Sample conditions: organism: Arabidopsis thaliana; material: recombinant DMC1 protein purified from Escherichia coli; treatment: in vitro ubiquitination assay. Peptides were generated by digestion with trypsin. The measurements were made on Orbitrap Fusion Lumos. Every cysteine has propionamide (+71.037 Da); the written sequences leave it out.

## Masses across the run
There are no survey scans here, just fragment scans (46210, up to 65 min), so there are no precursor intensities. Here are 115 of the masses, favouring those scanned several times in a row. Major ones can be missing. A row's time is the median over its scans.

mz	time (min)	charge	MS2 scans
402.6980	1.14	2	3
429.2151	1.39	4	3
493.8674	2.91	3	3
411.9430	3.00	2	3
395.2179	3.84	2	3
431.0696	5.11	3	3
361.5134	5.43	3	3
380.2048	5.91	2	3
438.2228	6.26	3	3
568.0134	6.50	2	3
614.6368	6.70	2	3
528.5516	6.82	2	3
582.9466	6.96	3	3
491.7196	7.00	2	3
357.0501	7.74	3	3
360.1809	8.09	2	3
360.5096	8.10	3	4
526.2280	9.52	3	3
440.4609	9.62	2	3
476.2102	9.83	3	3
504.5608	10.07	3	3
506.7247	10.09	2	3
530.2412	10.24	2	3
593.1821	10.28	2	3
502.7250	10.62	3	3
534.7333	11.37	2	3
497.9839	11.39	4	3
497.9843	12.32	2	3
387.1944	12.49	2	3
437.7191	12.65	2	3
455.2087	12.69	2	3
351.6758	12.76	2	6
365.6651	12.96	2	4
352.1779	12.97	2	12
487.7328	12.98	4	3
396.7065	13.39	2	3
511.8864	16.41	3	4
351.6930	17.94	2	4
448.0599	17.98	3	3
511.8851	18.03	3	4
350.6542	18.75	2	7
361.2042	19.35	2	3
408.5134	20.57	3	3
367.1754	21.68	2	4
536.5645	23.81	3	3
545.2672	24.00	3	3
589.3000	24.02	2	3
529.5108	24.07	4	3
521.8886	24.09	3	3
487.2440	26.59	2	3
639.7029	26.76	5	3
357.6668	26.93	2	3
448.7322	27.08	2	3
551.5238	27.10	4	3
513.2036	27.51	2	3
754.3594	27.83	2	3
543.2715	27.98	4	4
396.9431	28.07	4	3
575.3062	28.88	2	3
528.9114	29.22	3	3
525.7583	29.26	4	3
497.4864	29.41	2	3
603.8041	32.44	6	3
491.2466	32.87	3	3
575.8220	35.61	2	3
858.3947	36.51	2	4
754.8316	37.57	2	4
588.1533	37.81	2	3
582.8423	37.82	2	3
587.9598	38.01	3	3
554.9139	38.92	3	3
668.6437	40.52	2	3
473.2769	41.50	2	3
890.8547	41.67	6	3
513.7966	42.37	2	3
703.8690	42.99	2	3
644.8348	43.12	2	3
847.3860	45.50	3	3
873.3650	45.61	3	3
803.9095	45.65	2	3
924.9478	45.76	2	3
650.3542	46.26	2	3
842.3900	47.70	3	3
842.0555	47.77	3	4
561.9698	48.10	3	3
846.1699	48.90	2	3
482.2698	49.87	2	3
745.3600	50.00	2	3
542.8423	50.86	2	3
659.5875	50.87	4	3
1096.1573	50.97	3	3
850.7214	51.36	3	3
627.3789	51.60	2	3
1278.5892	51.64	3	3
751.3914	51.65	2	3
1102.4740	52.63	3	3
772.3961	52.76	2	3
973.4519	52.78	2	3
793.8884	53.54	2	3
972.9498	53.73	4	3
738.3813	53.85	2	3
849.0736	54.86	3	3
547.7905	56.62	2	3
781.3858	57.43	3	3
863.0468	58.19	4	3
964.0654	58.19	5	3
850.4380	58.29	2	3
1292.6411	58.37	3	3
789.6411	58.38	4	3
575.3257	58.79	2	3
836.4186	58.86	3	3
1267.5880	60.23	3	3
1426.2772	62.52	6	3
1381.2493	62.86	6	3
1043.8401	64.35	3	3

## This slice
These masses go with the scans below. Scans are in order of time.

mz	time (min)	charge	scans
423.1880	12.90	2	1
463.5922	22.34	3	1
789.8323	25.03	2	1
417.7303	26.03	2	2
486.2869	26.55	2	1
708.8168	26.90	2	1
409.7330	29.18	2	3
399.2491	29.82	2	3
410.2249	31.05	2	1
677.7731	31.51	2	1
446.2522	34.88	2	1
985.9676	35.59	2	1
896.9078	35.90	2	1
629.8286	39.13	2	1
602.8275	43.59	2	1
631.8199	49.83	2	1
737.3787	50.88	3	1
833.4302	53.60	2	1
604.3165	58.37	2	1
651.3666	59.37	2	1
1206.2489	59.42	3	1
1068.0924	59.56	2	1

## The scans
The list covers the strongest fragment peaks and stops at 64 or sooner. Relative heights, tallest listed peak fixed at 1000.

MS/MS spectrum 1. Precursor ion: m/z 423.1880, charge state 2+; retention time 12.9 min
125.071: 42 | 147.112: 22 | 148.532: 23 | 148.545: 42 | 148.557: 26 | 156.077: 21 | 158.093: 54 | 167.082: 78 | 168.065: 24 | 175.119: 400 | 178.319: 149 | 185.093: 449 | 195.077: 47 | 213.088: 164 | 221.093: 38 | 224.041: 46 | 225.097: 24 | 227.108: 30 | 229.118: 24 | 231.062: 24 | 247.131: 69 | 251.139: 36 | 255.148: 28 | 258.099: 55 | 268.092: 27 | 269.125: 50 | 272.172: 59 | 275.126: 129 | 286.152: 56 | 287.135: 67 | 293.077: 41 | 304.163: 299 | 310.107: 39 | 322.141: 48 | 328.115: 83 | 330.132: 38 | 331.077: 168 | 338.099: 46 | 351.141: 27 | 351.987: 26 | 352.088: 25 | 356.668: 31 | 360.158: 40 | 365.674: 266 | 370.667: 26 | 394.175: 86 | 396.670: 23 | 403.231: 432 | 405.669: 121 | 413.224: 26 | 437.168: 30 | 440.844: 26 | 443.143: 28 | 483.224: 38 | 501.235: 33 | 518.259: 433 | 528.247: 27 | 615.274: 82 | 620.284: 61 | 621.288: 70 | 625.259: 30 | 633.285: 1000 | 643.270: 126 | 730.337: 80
Best candidate: DPDDVER [confident, 99%]
Fragment ions: 175.119 -> y1+, 304.163 -> y2+, 403.231 -> y3+, 518.259 -> y4+, 633.285 -> y5+, 730.337 -> y6+, 365.674 -> y6++, 213.088 -> b2+, 328.115 -> b3+, 443.143 -> b4+, 158.093 -> y1-NH3+, 286.152 -> y2-H2O+, 287.135 -> y2-NH3+, 501.235 -> y4-NH3+, 615.274 -> y5-H2O+, 356.668 -> y6-H2O++, 195.077 -> b2-H2O+, 310.107 -> b3-H2O+, 185.093 -> a2+, 229.118 -> internal VE, 231.062 -> internal DD, 330.132 -> internal DDV

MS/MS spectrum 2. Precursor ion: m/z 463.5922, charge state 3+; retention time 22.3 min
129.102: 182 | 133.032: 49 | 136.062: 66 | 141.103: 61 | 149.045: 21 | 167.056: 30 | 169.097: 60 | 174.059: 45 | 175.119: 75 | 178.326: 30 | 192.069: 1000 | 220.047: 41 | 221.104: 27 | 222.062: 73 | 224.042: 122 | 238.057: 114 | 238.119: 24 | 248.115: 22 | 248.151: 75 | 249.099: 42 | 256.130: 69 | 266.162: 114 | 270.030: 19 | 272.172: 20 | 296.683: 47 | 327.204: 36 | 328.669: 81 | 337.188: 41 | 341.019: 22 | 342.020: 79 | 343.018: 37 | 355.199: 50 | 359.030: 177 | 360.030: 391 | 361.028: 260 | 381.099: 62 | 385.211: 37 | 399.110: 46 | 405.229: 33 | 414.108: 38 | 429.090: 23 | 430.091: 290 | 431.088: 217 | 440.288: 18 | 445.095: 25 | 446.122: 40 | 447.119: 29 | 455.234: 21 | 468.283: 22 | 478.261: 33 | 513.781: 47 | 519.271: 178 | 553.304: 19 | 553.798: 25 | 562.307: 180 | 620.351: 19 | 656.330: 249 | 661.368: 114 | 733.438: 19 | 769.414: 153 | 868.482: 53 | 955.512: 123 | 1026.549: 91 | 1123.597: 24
Best candidate: HKPASVLHNMVR [confident, 99%]
Fragment ions: 175.119 -> y1+, 405.229 -> y3+, 519.271 -> y4+, 656.330 -> y5+, 328.669 -> y5++, 769.414 -> y6+, 385.211 -> y6++, 868.482 -> y7+, 955.512 -> y8+, 478.261 -> y8++, 1026.549 -> y9+, 513.781 -> y9++, 1123.597 -> y10+, 562.307 -> y10++, 266.162 -> b2+, 620.351 -> b6+, 733.438 -> b7+, 553.304 -> y10-H2O++, 553.798 -> y10-NH3++, 248.151 -> b2-H2O+, 238.119 -> internal PAS-H2O, 256.130 -> internal PAS, 355.199 -> internal PASV, 468.283 -> internal PASVL

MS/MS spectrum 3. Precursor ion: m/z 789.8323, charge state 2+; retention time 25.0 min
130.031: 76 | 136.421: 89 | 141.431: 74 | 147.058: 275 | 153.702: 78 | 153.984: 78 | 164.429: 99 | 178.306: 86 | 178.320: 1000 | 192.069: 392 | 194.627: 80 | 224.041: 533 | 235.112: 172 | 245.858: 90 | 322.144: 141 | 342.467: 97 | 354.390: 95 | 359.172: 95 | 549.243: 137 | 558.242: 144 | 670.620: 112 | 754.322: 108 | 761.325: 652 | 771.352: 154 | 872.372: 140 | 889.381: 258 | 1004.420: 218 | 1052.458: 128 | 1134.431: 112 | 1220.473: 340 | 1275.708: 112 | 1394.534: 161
Best candidate: IACSEDQPDNEMR [confident, 99%]
Fragment ions: 549.243 -> y4+, 761.325 -> y6+, 889.381 -> y7+, 1004.420 -> y8+, 1220.473 -> y10+, 1394.534 -> y11+, 359.172 -> b3+, 872.372 -> y7-NH3+

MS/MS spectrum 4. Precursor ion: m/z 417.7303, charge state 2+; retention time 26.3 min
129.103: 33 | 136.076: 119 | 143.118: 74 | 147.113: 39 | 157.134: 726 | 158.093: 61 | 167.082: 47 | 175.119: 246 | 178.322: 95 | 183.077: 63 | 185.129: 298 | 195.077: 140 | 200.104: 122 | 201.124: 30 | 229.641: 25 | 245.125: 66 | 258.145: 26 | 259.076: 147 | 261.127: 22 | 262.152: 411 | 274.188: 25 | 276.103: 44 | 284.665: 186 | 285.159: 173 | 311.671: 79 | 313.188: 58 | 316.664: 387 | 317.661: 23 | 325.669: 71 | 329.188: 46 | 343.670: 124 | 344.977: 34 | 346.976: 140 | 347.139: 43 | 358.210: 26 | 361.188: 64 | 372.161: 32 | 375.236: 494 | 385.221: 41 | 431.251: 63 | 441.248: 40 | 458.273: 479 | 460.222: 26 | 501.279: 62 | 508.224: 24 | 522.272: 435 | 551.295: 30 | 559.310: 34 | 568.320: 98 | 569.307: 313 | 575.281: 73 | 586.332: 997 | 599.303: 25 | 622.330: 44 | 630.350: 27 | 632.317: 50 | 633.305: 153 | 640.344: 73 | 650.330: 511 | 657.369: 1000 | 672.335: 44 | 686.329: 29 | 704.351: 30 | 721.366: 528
Best candidate: LAQM(ox)LSR [confident, 99%]
Fragment ions: 175.119 -> y1+, 262.152 -> y2+, 375.236 -> y3+, 522.272 -> y4+, 650.330 -> y5+, 325.669 -> y5++, 721.366 -> y6+, 361.188 -> y6++, 185.129 -> b2+, 313.188 -> b3+, 460.222 -> b4+, 158.093 -> y1-NH3+, 245.125 -> y2-NH3+, 358.210 -> y3-NH3+, 458.273 -> y4-CH4SO+, 586.332 -> y5-CH4SO+, 632.317 -> y5-H2O+, 633.305 -> y5-NH3+, 316.664 -> y5-H2O++, 657.369 -> y6-CH4SO+, 329.188 -> y6-CH4SO++, 157.134 -> a2+, 200.104 -> internal AQ, 201.124 -> internal LS, 261.127 -> internal M(ox)L, 276.103 -> internal QM(ox), 347.139 -> internal AQM(ox)

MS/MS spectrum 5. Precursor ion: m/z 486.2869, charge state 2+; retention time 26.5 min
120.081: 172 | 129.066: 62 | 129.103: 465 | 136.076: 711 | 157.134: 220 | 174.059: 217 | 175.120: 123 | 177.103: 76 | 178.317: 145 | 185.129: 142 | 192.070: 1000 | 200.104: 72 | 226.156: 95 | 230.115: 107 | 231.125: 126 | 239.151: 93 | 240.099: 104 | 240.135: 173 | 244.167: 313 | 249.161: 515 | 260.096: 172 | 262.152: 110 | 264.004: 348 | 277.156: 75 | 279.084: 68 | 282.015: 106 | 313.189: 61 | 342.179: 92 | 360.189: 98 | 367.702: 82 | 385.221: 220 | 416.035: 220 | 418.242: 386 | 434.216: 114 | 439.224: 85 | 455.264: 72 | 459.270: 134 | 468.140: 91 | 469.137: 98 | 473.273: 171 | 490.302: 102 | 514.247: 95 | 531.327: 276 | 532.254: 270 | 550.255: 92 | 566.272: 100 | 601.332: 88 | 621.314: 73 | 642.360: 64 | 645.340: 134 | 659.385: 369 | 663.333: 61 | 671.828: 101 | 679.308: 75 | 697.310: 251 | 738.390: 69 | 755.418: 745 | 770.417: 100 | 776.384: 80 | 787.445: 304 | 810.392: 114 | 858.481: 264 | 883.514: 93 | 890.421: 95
Best candidate: IAQQLGVSR [confident, 99%]
Fragment ions: 175.120 -> y1+, 262.152 -> y2+, 418.242 -> y4+, 531.327 -> y5+, 659.385 -> y6+, 787.445 -> y7+, 858.481 -> y8+, 185.129 -> b2+, 313.189 -> b3+, 642.360 -> y6-NH3+, 770.417 -> y7-NH3+, 385.221 -> y7-H2O++, 157.134 -> a2+

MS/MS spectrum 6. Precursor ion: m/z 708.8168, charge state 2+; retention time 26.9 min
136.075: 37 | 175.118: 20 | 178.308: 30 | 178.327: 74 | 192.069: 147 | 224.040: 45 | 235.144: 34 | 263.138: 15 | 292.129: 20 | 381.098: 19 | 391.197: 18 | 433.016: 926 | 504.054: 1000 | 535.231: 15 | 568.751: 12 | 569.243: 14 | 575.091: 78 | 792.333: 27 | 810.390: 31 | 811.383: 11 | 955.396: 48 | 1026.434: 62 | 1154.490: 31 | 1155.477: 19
Best candidate: VYQAYQEACDR [fairly confident, 90%]
Fragment ions: 175.118 -> y1+, 535.231 -> y4+, 792.333 -> y6+, 955.396 -> y7+, 1026.434 -> y8+, 1154.490 -> y9+, 263.138 -> b2+, 391.197 -> b3+, 568.751 -> y9-H2O++, 569.243 -> y9-NH3++, 235.144 -> a2+, 136.075 -> imm Y

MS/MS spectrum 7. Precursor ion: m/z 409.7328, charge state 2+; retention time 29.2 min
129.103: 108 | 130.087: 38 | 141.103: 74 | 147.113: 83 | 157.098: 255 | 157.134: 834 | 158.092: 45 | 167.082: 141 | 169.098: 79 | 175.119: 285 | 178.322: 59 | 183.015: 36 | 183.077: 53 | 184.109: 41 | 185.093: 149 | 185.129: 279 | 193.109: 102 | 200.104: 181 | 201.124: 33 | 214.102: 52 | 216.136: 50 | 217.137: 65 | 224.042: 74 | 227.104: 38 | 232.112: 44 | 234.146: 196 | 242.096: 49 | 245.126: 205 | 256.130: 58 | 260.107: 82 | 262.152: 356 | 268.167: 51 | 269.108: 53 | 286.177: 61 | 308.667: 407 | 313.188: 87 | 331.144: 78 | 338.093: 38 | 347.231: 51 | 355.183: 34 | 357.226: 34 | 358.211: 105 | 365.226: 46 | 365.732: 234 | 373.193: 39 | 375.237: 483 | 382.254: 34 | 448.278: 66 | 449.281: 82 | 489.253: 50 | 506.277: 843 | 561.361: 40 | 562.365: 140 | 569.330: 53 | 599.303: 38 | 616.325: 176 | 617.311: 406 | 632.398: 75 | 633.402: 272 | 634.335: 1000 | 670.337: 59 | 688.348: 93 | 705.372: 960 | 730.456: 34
Compared with scan 4, the neutral mass is about 16.00 Da lighter. Shared peaks include that scan's b2+, b3+, y1+, y2+ and y3+. Moved by the same mass: that scan's y4+ to 506.277, y5+ to 634.335, y6+ to 705.372.
Best candidate: LAQMLSR [confident, 99%]
Fragment ions: 175.119 -> y1+, 262.152 -> y2+, 375.237 -> y3+, 506.277 -> y4+, 634.335 -> y5+, 705.372 -> y6+, 185.129 -> b2+, 313.188 -> b3+, 158.092 -> y1-NH3+, 245.126 -> y2-NH3+, 357.226 -> y3-H2O+, 358.211 -> y3-NH3+, 489.253 -> y4-NH3+, 616.325 -> y5-H2O+, 617.311 -> y5-NH3+, 308.667 -> y5-H2O++, 688.348 -> y6-NH3+, 157.134 -> a2+, 200.104 -> internal AQ, 201.124 -> internal LS, 232.112 -> internal QM-CO, 260.107 -> internal QM, 331.144 -> internal AQM, 373.193 -> internal QML

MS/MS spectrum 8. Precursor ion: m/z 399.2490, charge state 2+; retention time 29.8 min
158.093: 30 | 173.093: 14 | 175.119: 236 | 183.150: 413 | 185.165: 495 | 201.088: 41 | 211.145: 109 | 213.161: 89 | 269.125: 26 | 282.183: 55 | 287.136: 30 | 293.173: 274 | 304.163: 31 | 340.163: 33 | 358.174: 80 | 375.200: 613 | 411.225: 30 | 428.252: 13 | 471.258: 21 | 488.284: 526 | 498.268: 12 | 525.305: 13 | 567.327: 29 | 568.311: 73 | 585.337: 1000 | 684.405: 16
Best candidate: IVPIAER [confident, 99%]
Fragment ions: 175.119 -> y1+, 304.163 -> y2+, 375.200 -> y3+, 488.284 -> y4+, 585.337 -> y5+, 293.173 -> y5++, 684.405 -> y6+, 213.161 -> b2+, 158.093 -> y1-NH3+, 287.136 -> y2-NH3+, 358.174 -> y3-NH3+, 471.258 -> y4-NH3+, 567.327 -> y5-H2O+, 568.311 -> y5-NH3+, 185.165 -> a2+, 173.093 -> internal AE-CO, 183.150 -> internal PI-CO, 201.088 -> internal AE, 211.145 -> internal PI, 282.183 -> internal PIA, 411.225 -> internal PIAE

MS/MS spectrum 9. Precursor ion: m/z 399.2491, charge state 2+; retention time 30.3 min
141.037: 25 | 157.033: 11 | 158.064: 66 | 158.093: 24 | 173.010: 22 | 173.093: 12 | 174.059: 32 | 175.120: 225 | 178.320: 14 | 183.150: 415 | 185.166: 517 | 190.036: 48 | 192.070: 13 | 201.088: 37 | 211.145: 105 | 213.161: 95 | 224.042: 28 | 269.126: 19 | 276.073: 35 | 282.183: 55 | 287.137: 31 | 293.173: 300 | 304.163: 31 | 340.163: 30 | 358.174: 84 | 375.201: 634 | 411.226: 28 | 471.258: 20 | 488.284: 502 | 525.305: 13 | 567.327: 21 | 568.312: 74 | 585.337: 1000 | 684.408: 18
The same precursor as scan 8. The peaks in common include that scan's b2+, y1+, y2+, y3+, y4+, y5+, y5++ and y6+.
Best candidate: IVPIAER [confident, 99%]
Fragment ions: 175.120 -> y1+, 304.163 -> y2+, 375.201 -> y3+, 488.284 -> y4+, 585.337 -> y5+, 293.173 -> y5++, 684.408 -> y6+, 213.161 -> b2+, 158.093 -> y1-NH3+, 287.137 -> y2-NH3+, 358.174 -> y3-NH3+, 471.258 -> y4-NH3+, 567.327 -> y5-H2O+, 568.312 -> y5-NH3+, 185.166 -> a2+, 173.093 -> internal AE-CO, 183.150 -> internal PI-CO, 201.088 -> internal AE, 211.145 -> internal PI, 282.183 -> internal PIA, 411.226 -> internal PIAE

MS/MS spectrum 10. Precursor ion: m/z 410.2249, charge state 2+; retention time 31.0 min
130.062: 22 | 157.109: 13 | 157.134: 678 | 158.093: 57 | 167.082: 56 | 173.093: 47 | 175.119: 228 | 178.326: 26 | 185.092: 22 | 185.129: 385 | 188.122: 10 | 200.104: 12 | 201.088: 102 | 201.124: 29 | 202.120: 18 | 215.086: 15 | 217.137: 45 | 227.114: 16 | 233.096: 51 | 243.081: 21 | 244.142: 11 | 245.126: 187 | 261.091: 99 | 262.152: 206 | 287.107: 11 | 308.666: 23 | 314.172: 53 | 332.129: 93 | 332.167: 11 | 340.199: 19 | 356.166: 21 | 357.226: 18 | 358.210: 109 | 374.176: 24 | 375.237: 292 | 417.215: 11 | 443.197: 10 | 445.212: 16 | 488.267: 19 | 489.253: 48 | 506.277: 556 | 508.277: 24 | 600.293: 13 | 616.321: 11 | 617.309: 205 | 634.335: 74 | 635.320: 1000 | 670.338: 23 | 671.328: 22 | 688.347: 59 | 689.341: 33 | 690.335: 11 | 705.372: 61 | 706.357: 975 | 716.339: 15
Relative to scan 7, the neutral mass is about 0.98 Da heavier. The peaks in common include scan 7's b2+, y1+, y2+, y3+ and y4+. Moved by the same mass: scan 7's b3+ to 314.172, y5+ to 635.320, y6+ to 706.357.
Best candidate: LAQ(deam)MLSR [confident, 99%]
Fragment ions: 175.119 -> y1+, 262.152 -> y2+, 375.237 -> y3+, 506.277 -> y4+, 635.320 -> y5+, 706.357 -> y6+, 185.129 -> b2+, 314.172 -> b3+, 445.212 -> b4+, 157.109 -> y1-H2O+, 158.093 -> y1-NH3+, 244.142 -> y2-H2O+, 245.126 -> y2-NH3+, 357.226 -> y3-H2O+, 358.210 -> y3-NH3+, 488.267 -> y4-H2O+, 489.253 -> y4-NH3+, 617.309 -> y5-H2O+, 688.347 -> y6-H2O+, 157.134 -> a2+, 417.215 -> a4+, 173.093 -> internal AQ(deam)-CO, 201.088 -> internal AQ(deam), 201.124 -> internal LS, 233.096 -> internal Q(deam)M-CO, 261.091 -> internal Q(deam)M, 332.129 -> internal AQ(deam)M, 332.167 -> internal MLS, 374.176 -> internal Q(deam)ML

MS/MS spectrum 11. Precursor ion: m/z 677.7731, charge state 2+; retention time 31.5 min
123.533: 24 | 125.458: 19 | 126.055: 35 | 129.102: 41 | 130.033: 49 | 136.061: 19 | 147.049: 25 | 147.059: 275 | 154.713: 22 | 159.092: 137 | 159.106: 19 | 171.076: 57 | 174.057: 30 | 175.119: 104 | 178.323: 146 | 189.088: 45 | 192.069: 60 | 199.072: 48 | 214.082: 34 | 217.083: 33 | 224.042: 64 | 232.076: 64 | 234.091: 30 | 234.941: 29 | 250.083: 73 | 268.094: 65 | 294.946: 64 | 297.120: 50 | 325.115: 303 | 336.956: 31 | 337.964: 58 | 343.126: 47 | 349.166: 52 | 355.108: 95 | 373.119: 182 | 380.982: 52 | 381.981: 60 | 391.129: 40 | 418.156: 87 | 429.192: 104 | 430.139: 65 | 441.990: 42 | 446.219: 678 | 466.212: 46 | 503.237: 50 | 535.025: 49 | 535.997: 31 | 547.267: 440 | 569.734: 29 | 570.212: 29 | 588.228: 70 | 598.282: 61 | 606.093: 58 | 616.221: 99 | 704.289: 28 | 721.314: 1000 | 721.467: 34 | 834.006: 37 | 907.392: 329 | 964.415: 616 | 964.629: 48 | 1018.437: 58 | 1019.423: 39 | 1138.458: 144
Best candidate: ESCGWCTPCR [confident, 99%]
Fragment ions: 175.119 -> y1+, 349.166 -> y2+, 446.219 -> y3+, 547.267 -> y4+, 721.314 -> y5+, 907.392 -> y6+, 964.415 -> y7+, 1138.458 -> y8+, 569.734 -> y8++, 217.083 -> b2+, 391.129 -> b3+, 429.192 -> y3-NH3+, 704.289 -> y5-NH3+, 199.072 -> b2-H2O+, 373.119 -> b3-H2O+, 430.139 -> b4-H2O+, 616.221 -> b5-H2O+, 189.088 -> a2+, 232.076 -> internal CG, 418.156 -> internal CGW, 159.092 -> imm W

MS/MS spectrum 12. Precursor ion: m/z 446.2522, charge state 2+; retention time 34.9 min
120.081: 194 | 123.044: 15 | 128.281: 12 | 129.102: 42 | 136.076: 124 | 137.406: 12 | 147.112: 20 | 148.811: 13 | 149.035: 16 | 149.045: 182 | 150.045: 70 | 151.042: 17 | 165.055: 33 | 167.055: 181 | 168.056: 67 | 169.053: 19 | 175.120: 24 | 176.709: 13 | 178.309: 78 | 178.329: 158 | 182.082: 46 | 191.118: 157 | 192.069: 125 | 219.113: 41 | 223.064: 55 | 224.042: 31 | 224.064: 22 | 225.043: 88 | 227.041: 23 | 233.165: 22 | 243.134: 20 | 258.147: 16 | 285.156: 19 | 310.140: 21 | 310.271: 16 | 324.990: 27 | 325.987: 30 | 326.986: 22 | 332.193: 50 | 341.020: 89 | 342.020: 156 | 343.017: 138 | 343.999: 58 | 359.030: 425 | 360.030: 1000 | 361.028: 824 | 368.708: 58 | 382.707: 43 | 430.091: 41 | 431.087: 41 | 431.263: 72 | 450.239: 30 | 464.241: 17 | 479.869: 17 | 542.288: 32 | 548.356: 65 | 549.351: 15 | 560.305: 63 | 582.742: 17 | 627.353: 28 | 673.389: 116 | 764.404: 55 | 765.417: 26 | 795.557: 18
Best candidate: AFIEVGQK [fairly confident, 90%]
Fragment ions: 147.112 -> y1+, 431.263 -> y4+, 673.389 -> y6+, 219.113 -> b2+, 332.193 -> b3+, 560.305 -> b5+, 129.102 -> y1-H2O+, 258.147 -> y2-NH3+, 542.288 -> b5-H2O+, 191.118 -> a2+, 120.081 -> imm F

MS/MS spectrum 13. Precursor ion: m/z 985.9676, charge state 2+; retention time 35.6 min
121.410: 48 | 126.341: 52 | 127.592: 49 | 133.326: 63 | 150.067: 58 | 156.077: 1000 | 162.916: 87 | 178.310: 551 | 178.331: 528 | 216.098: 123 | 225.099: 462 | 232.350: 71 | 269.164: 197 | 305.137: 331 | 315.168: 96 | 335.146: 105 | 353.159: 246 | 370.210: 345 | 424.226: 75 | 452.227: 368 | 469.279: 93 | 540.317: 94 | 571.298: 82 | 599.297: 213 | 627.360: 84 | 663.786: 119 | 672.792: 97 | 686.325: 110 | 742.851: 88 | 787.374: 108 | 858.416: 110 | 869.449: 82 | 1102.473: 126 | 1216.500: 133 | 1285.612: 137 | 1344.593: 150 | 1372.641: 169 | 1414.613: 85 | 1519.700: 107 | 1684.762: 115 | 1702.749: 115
Best candidate: HSQVFSTAEDNQSAVTIH [confident, 99%]
Fragment ions: 156.077 -> y1+, 269.164 -> y2+, 370.210 -> y3+, 469.279 -> y4+, 540.317 -> y5+, 869.449 -> y8+, 1285.612 -> y12+, 1372.641 -> y13+, 1519.700 -> y14+, 225.099 -> b2+, 353.159 -> b3+, 452.227 -> b4+, 599.297 -> b5+, 686.325 -> b6+, 787.374 -> b7+, 858.416 -> b8+, 1102.473 -> b10+, 1344.593 -> b12+, 672.792 -> b12++, 1702.749 -> b16+, 335.146 -> b3-H2O+, 663.786 -> b12-H2O++, 1414.613 -> b13-NH3+, 1684.762 -> b16-H2O+, 571.298 -> a5+, 216.098 -> internal SQ, 315.168 -> internal SQV

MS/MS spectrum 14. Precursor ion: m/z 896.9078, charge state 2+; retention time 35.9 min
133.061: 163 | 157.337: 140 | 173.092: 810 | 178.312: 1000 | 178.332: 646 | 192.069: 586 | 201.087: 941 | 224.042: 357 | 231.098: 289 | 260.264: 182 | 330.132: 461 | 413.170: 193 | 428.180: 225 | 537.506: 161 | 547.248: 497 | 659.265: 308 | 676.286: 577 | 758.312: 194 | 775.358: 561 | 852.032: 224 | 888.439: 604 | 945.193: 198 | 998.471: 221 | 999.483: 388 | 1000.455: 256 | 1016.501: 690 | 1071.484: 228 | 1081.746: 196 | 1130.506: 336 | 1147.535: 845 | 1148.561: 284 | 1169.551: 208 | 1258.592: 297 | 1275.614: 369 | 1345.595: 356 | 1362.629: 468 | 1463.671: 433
Best candidate: AEETSQMQLVEREEN [confident, 99%]
Fragment ions: 133.061 -> y1+, 547.248 -> y4+, 676.286 -> y5+, 775.358 -> y6+, 888.439 -> y7+, 1016.501 -> y8+, 1147.535 -> y9+, 1275.614 -> y10+, 1362.629 -> y11+, 1463.671 -> y12+, 201.087 -> b2+, 330.132 -> b3+, 659.265 -> y5-NH3+, 999.483 -> y8-NH3+, 1130.506 -> y9-NH3+, 1258.592 -> y10-NH3+, 1345.595 -> y11-NH3+, 413.170 -> b4-H2O+, 1000.455 -> b9-H2O+, 173.092 -> a2+, 231.098 -> internal ET

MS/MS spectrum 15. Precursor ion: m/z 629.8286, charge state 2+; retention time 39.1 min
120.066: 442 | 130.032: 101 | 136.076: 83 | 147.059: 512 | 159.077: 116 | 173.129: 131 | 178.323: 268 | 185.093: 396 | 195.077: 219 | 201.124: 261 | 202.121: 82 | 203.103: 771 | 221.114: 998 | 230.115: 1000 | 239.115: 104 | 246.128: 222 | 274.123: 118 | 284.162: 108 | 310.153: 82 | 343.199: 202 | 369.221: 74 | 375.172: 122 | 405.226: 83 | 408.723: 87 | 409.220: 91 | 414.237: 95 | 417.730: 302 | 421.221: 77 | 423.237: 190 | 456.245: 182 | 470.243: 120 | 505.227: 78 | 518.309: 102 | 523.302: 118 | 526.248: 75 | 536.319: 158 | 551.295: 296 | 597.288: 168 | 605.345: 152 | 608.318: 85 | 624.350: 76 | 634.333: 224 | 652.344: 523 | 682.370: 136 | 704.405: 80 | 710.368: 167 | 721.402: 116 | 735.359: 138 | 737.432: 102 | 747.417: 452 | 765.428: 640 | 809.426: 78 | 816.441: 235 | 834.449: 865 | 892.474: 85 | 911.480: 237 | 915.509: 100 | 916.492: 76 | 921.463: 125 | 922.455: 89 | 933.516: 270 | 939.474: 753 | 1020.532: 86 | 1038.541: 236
Best candidate: TQLAHTLCVTT [confident, 99%]
Fragment ions: 120.066 -> y1+, 221.114 -> y2+, 230.115 -> b2+, 343.199 -> b3+, 414.237 -> b4+, 551.295 -> b5+, 652.344 -> b6+, 765.428 -> b7+, 939.474 -> b8+, 470.243 -> b8++, 1038.541 -> b9+, 203.103 -> y2-H2O+, 634.333 -> b6-H2O+, 747.417 -> b7-H2O+, 921.463 -> b8-H2O+, 922.455 -> b8-NH3+, 1020.532 -> b9-H2O+, 202.121 -> a2+, 523.302 -> a5+, 624.350 -> a6+, 737.432 -> a7+, 911.480 -> a8+, 173.129 -> internal VT-CO, 201.124 -> internal VT, 239.115 -> internal HT, 246.128 -> internal CV-CO, 274.123 -> internal CV, 310.153 -> internal AHT, 375.172 -> internal CVT, 423.237 -> internal LAHT, 526.248 -> internal HTLC

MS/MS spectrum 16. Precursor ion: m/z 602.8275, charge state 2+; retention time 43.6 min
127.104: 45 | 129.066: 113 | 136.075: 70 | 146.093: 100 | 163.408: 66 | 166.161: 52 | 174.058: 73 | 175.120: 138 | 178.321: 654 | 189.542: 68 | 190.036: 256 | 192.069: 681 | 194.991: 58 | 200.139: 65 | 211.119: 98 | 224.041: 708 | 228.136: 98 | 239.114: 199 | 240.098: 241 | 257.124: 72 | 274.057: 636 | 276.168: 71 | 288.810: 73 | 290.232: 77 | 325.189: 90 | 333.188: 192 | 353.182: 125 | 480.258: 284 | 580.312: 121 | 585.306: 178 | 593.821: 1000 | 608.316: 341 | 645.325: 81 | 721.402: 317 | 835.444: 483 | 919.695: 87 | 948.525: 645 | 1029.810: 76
Best candidate: QQLNLQFGTR [confident, 99%]
Fragment ions: 175.120 -> y1+, 276.168 -> y2+, 333.188 -> y3+, 480.258 -> y4+, 608.316 -> y5+, 721.402 -> y6+, 835.444 -> y7+, 948.525 -> y8+, 257.124 -> b2+, 239.114 -> b2-H2O+, 240.098 -> b2-NH3+, 353.182 -> b3-NH3+, 580.312 -> b5-NH3+, 593.821 -> precursor-H2O++, 200.139 -> internal LN-CO, 228.136 -> internal LN

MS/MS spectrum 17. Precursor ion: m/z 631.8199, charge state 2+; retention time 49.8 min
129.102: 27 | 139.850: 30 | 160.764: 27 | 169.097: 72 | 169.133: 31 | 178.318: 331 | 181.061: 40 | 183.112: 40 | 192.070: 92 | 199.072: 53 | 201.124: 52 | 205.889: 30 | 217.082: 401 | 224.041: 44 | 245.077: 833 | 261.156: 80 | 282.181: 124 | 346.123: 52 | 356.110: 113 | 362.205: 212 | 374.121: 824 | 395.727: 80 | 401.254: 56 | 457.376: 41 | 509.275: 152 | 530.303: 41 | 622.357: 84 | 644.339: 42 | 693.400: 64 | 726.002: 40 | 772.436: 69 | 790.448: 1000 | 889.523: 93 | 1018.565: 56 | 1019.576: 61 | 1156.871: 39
Best candidate: DEEVPALFTNK [confident, 99%]
Fragment ions: 261.156 -> y2+, 362.205 -> y3+, 509.275 -> y4+, 622.357 -> y5+, 693.400 -> y6+, 790.448 -> y7+, 395.727 -> y7++, 889.523 -> y8+, 1018.565 -> y9+, 245.077 -> b2+, 374.121 -> b3+, 129.102 -> y1-H2O+, 772.436 -> y7-H2O+, 356.110 -> b3-H2O+, 217.082 -> a2+, 346.123 -> a3+, 169.097 -> internal PA, 282.181 -> internal PAL, 530.303 -> internal PALFT, 644.339 -> internal PALFTN, 1019.576 -> y9+ 13C

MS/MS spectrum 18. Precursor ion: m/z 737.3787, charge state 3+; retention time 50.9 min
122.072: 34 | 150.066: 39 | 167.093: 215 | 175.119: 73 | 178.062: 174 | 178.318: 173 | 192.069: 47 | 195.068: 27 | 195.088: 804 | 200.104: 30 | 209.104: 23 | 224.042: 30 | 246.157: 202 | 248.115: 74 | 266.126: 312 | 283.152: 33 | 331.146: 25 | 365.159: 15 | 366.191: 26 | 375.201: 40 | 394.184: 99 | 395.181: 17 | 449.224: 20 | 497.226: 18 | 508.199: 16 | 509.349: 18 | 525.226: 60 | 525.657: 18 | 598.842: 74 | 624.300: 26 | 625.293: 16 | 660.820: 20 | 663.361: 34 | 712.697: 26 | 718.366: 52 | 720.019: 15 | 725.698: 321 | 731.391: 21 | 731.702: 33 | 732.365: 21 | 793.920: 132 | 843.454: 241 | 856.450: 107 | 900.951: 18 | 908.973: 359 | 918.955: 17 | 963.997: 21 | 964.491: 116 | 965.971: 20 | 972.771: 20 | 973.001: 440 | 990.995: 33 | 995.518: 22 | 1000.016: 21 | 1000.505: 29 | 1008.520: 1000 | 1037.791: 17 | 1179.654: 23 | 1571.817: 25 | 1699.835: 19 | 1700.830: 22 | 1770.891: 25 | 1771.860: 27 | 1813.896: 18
Best candidate: GHAQMVNFEALRPLAAEEAR [confident, 99%]
Fragment ions: 175.119 -> y1+, 246.157 -> y2+, 375.201 -> y3+, 856.450 -> y8+, 598.842 -> y11++, 663.361 -> y12++, 793.920 -> y14++, 843.454 -> y15++, 908.973 -> y16++, 973.001 -> y17++, 1008.520 -> y18++, 718.366 -> y19+++, 195.088 -> b2+, 266.126 -> b3+, 394.184 -> b4+, 525.226 -> b5+, 1179.654 -> y11-NH3+, 963.997 -> y17-H2O++, 964.491 -> y17-NH3++, 1000.016 -> y18-NH3++, 248.115 -> b3-H2O+, 508.199 -> b5-NH3+, 167.093 -> a2+, 366.191 -> a4+, 497.226 -> a5+, 731.702 -> precursor-NH3+++, 200.104 -> internal AQ, 209.104 -> internal HA, 331.146 -> internal AQM

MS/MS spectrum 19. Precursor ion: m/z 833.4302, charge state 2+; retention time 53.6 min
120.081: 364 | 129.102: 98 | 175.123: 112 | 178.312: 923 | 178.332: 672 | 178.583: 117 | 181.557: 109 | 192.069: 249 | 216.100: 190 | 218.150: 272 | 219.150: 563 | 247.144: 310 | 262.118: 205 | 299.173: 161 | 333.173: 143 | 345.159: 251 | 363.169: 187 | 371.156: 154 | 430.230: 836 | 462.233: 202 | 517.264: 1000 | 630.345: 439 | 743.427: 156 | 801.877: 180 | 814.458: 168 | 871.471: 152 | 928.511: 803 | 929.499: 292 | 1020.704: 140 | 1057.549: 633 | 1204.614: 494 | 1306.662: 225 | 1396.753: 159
Best candidate: VFNTFEGGAIISPDAK [confident, 99%]
Fragment ions: 218.150 -> y2+, 333.173 -> y3+, 430.230 -> y4+, 517.264 -> y5+, 630.345 -> y6+, 743.427 -> y7+, 814.458 -> y8+, 928.511 -> y10+, 1057.549 -> y11+, 1204.614 -> y12+, 247.144 -> b2+, 462.233 -> b4+, 129.102 -> y1-H2O+, 219.150 -> a2+, 216.100 -> internal NT, 262.118 -> internal FN, 299.173 -> internal GGAI, 371.156 -> internal SPDA, 120.081 -> imm F

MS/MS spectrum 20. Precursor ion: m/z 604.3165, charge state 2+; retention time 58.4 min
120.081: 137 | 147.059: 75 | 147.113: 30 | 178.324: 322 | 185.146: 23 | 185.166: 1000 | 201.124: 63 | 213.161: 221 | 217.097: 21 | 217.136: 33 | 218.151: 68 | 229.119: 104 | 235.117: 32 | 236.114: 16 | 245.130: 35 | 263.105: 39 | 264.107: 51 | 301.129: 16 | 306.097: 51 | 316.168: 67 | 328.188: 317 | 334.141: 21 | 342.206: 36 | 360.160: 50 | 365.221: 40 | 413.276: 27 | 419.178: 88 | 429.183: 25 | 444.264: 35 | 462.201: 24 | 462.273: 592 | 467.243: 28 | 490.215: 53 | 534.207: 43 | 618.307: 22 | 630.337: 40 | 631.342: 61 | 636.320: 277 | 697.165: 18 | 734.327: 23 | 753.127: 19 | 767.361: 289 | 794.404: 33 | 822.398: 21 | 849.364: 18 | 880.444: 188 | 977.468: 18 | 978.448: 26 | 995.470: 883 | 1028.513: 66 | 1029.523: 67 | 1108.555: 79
Best candidate: VIDLMCPFAK [confident, 99%]
Fragment ions: 147.113 -> y1+, 218.151 -> y2+, 365.221 -> y3+, 462.273 -> y4+, 636.320 -> y5+, 767.361 -> y6+, 880.444 -> y7+, 995.470 -> y8+, 1108.555 -> y9+, 213.161 -> b2+, 328.188 -> b3+, 201.124 -> y2-NH3+, 444.264 -> y4-H2O+, 977.468 -> y8-H2O+, 978.448 -> y8-NH3+, 185.166 -> a2+, 217.136 -> internal PF-CO, 229.119 -> internal ID, 245.130 -> internal PF, 306.097 -> internal MC, 316.168 -> internal PFA, 342.206 -> internal IDL, 360.160 -> internal DLM, 419.178 -> internal LMC, 490.215 -> internal CPFA, 534.207 -> internal DLMC, 120.081 -> imm F

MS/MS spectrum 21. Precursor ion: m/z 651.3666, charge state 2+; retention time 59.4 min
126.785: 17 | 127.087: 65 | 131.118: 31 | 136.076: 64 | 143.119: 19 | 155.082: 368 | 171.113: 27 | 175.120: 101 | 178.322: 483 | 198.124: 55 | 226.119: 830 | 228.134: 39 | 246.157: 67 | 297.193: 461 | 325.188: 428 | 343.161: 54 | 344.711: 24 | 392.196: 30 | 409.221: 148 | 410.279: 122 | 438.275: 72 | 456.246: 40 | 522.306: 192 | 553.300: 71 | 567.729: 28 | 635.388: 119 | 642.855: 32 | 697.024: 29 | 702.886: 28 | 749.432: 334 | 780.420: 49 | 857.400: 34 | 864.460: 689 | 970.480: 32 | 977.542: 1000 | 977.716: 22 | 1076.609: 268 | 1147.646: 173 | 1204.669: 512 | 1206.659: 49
Best candidate: PGAVLDNIIYAR [confident, 99%]
Fragment ions: 175.120 -> y1+, 246.157 -> y2+, 409.221 -> y3+, 522.306 -> y4+, 635.388 -> y5+, 749.432 -> y6+, 864.460 -> y7+, 977.542 -> y8+, 1076.609 -> y9+, 1147.646 -> y10+, 1204.669 -> y11+, 155.082 -> b2+, 226.119 -> b3+, 325.188 -> b4+, 438.275 -> b5+, 553.300 -> b6+, 780.420 -> b8+, 392.196 -> y3-NH3+, 127.087 -> a2+, 198.124 -> a3+, 297.193 -> a4+, 410.279 -> a5+, 642.855 -> precursor-NH3++, 143.119 -> internal AV-CO, 171.113 -> internal AV, 228.134 -> internal NI, 343.161 -> internal LDN, 456.246 -> internal LDNI, 136.076 -> imm Y

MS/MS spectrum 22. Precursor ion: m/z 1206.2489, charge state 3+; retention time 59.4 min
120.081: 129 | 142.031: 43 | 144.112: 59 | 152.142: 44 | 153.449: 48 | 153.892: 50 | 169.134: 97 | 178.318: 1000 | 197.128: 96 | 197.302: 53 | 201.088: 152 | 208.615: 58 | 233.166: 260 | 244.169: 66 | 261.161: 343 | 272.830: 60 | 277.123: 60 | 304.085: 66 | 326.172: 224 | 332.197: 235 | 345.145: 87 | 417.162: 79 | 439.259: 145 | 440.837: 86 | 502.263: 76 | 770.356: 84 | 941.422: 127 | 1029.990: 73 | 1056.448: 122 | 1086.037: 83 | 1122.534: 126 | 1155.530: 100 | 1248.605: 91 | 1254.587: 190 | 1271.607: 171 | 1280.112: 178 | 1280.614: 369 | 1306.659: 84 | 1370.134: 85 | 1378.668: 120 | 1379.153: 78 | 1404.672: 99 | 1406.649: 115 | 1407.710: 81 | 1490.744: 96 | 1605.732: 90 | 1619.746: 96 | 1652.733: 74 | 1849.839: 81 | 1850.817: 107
Best candidate: FLAETDQGPVPVEITAVEDDHVVVDGNHMLAGQN [fairly confident, 90%]
Fragment ions: 502.263 -> y5+, 770.356 -> y7+, 941.422 -> y9+, 1056.448 -> y10+, 1155.530 -> y11+, 1254.587 -> y12+, 1490.744 -> y14+, 1605.732 -> y15+, 1849.839 -> y17+, 1280.112 -> y24++, 261.161 -> b2+, 332.197 -> b3+, 1271.607 -> y24-NH3++, 233.166 -> a2+, 326.172 -> internal PVE, 417.162 -> internal AETD, 439.259 -> internal PVEI, 120.081 -> imm F, 1280.614 -> y24++ 13C

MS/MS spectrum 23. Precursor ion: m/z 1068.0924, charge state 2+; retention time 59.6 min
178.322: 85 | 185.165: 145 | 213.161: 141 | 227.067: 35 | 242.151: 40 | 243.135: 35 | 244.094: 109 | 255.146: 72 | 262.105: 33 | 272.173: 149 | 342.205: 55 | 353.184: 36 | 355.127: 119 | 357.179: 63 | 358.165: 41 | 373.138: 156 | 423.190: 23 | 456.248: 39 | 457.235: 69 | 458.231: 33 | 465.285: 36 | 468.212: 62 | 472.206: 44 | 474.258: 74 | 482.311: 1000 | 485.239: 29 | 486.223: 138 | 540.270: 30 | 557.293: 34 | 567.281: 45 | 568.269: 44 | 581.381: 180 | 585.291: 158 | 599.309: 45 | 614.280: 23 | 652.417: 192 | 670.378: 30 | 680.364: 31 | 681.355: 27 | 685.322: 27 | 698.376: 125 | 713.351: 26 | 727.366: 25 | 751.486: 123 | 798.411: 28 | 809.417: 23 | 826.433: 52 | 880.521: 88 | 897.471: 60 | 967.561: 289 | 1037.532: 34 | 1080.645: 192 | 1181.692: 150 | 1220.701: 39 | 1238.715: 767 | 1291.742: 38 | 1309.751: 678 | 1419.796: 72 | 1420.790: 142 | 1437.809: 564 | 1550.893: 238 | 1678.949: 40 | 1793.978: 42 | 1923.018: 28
Best candidate: VIEDQLQAGTLSEVAVPLPR [confident, 99%]
Fragment ions: 272.173 -> y2+, 482.311 -> y4+, 581.381 -> y5+, 652.417 -> y6+, 751.486 -> y7+, 880.521 -> y8+, 967.561 -> y9+, 1080.645 -> y10+, 1181.692 -> y11+, 1238.715 -> y12+, 1309.751 -> y13+, 1437.809 -> y14+, 1550.893 -> y15+, 1678.949 -> y16+, 1793.978 -> y17+, 1923.018 -> y18+, 213.161 -> b2+, 342.205 -> b3+, 457.235 -> b4+, 585.291 -> b5+, 698.376 -> b6+, 826.433 -> b7+, 897.471 -> b8+, 255.146 -> y2-NH3+, 465.285 -> y4-NH3+, 1220.701 -> y12-H2O+, 1291.742 -> y13-H2O+, 1419.796 -> y14-H2O+, 1420.790 -> y14-NH3+, 567.281 -> b5-H2O+, 568.269 -> b5-NH3+, 680.364 -> b6-H2O+, 1037.532 -> b10-H2O+, 185.165 -> a2+, 557.293 -> a5+, 670.378 -> a6+, 242.151 -> internal QL, 243.135 -> internal IE, 244.094 -> internal DQ, 355.127 -> internal EDQ-H2O, 357.179 -> internal DQL, 373.138 -> internal EDQ, 485.239 -> internal DQLQ, 486.223 -> internal IEDQ

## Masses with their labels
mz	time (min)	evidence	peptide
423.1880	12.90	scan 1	DPDDVER
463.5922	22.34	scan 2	HKPASVLHNMVR
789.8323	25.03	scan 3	IACSEDQPDNEMR
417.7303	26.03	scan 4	LAQM(ox)LSR
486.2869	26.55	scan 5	IAQQLGVSR
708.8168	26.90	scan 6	VYQAYQEACDR
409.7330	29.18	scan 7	LAQMLSR
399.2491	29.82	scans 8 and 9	IVPIAER
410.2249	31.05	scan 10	LAQ(deam)MLSR
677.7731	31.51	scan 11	ESCGWCTPCR
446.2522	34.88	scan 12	AFIEVGQK
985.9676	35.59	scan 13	HSQVFSTAEDNQSAVTIH
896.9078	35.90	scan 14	AEETSQMQLVEREEN
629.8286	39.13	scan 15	TQLAHTLCVTT
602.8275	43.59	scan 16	QQLNLQFGTR
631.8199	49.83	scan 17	DEEVPALFTNK
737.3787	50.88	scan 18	GHAQMVNFEALRPLAAEEAR
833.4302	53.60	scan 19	VFNTFEGGAIISPDAK
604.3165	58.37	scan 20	VIDLMCPFAK
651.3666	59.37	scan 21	PGAVLDNIIYAR
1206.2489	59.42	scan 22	FLAETDQGPVPVEITAVEDDHVVVDGNHMLAGQN
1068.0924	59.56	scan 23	VIEDQLQAGTLSEVAVPLPR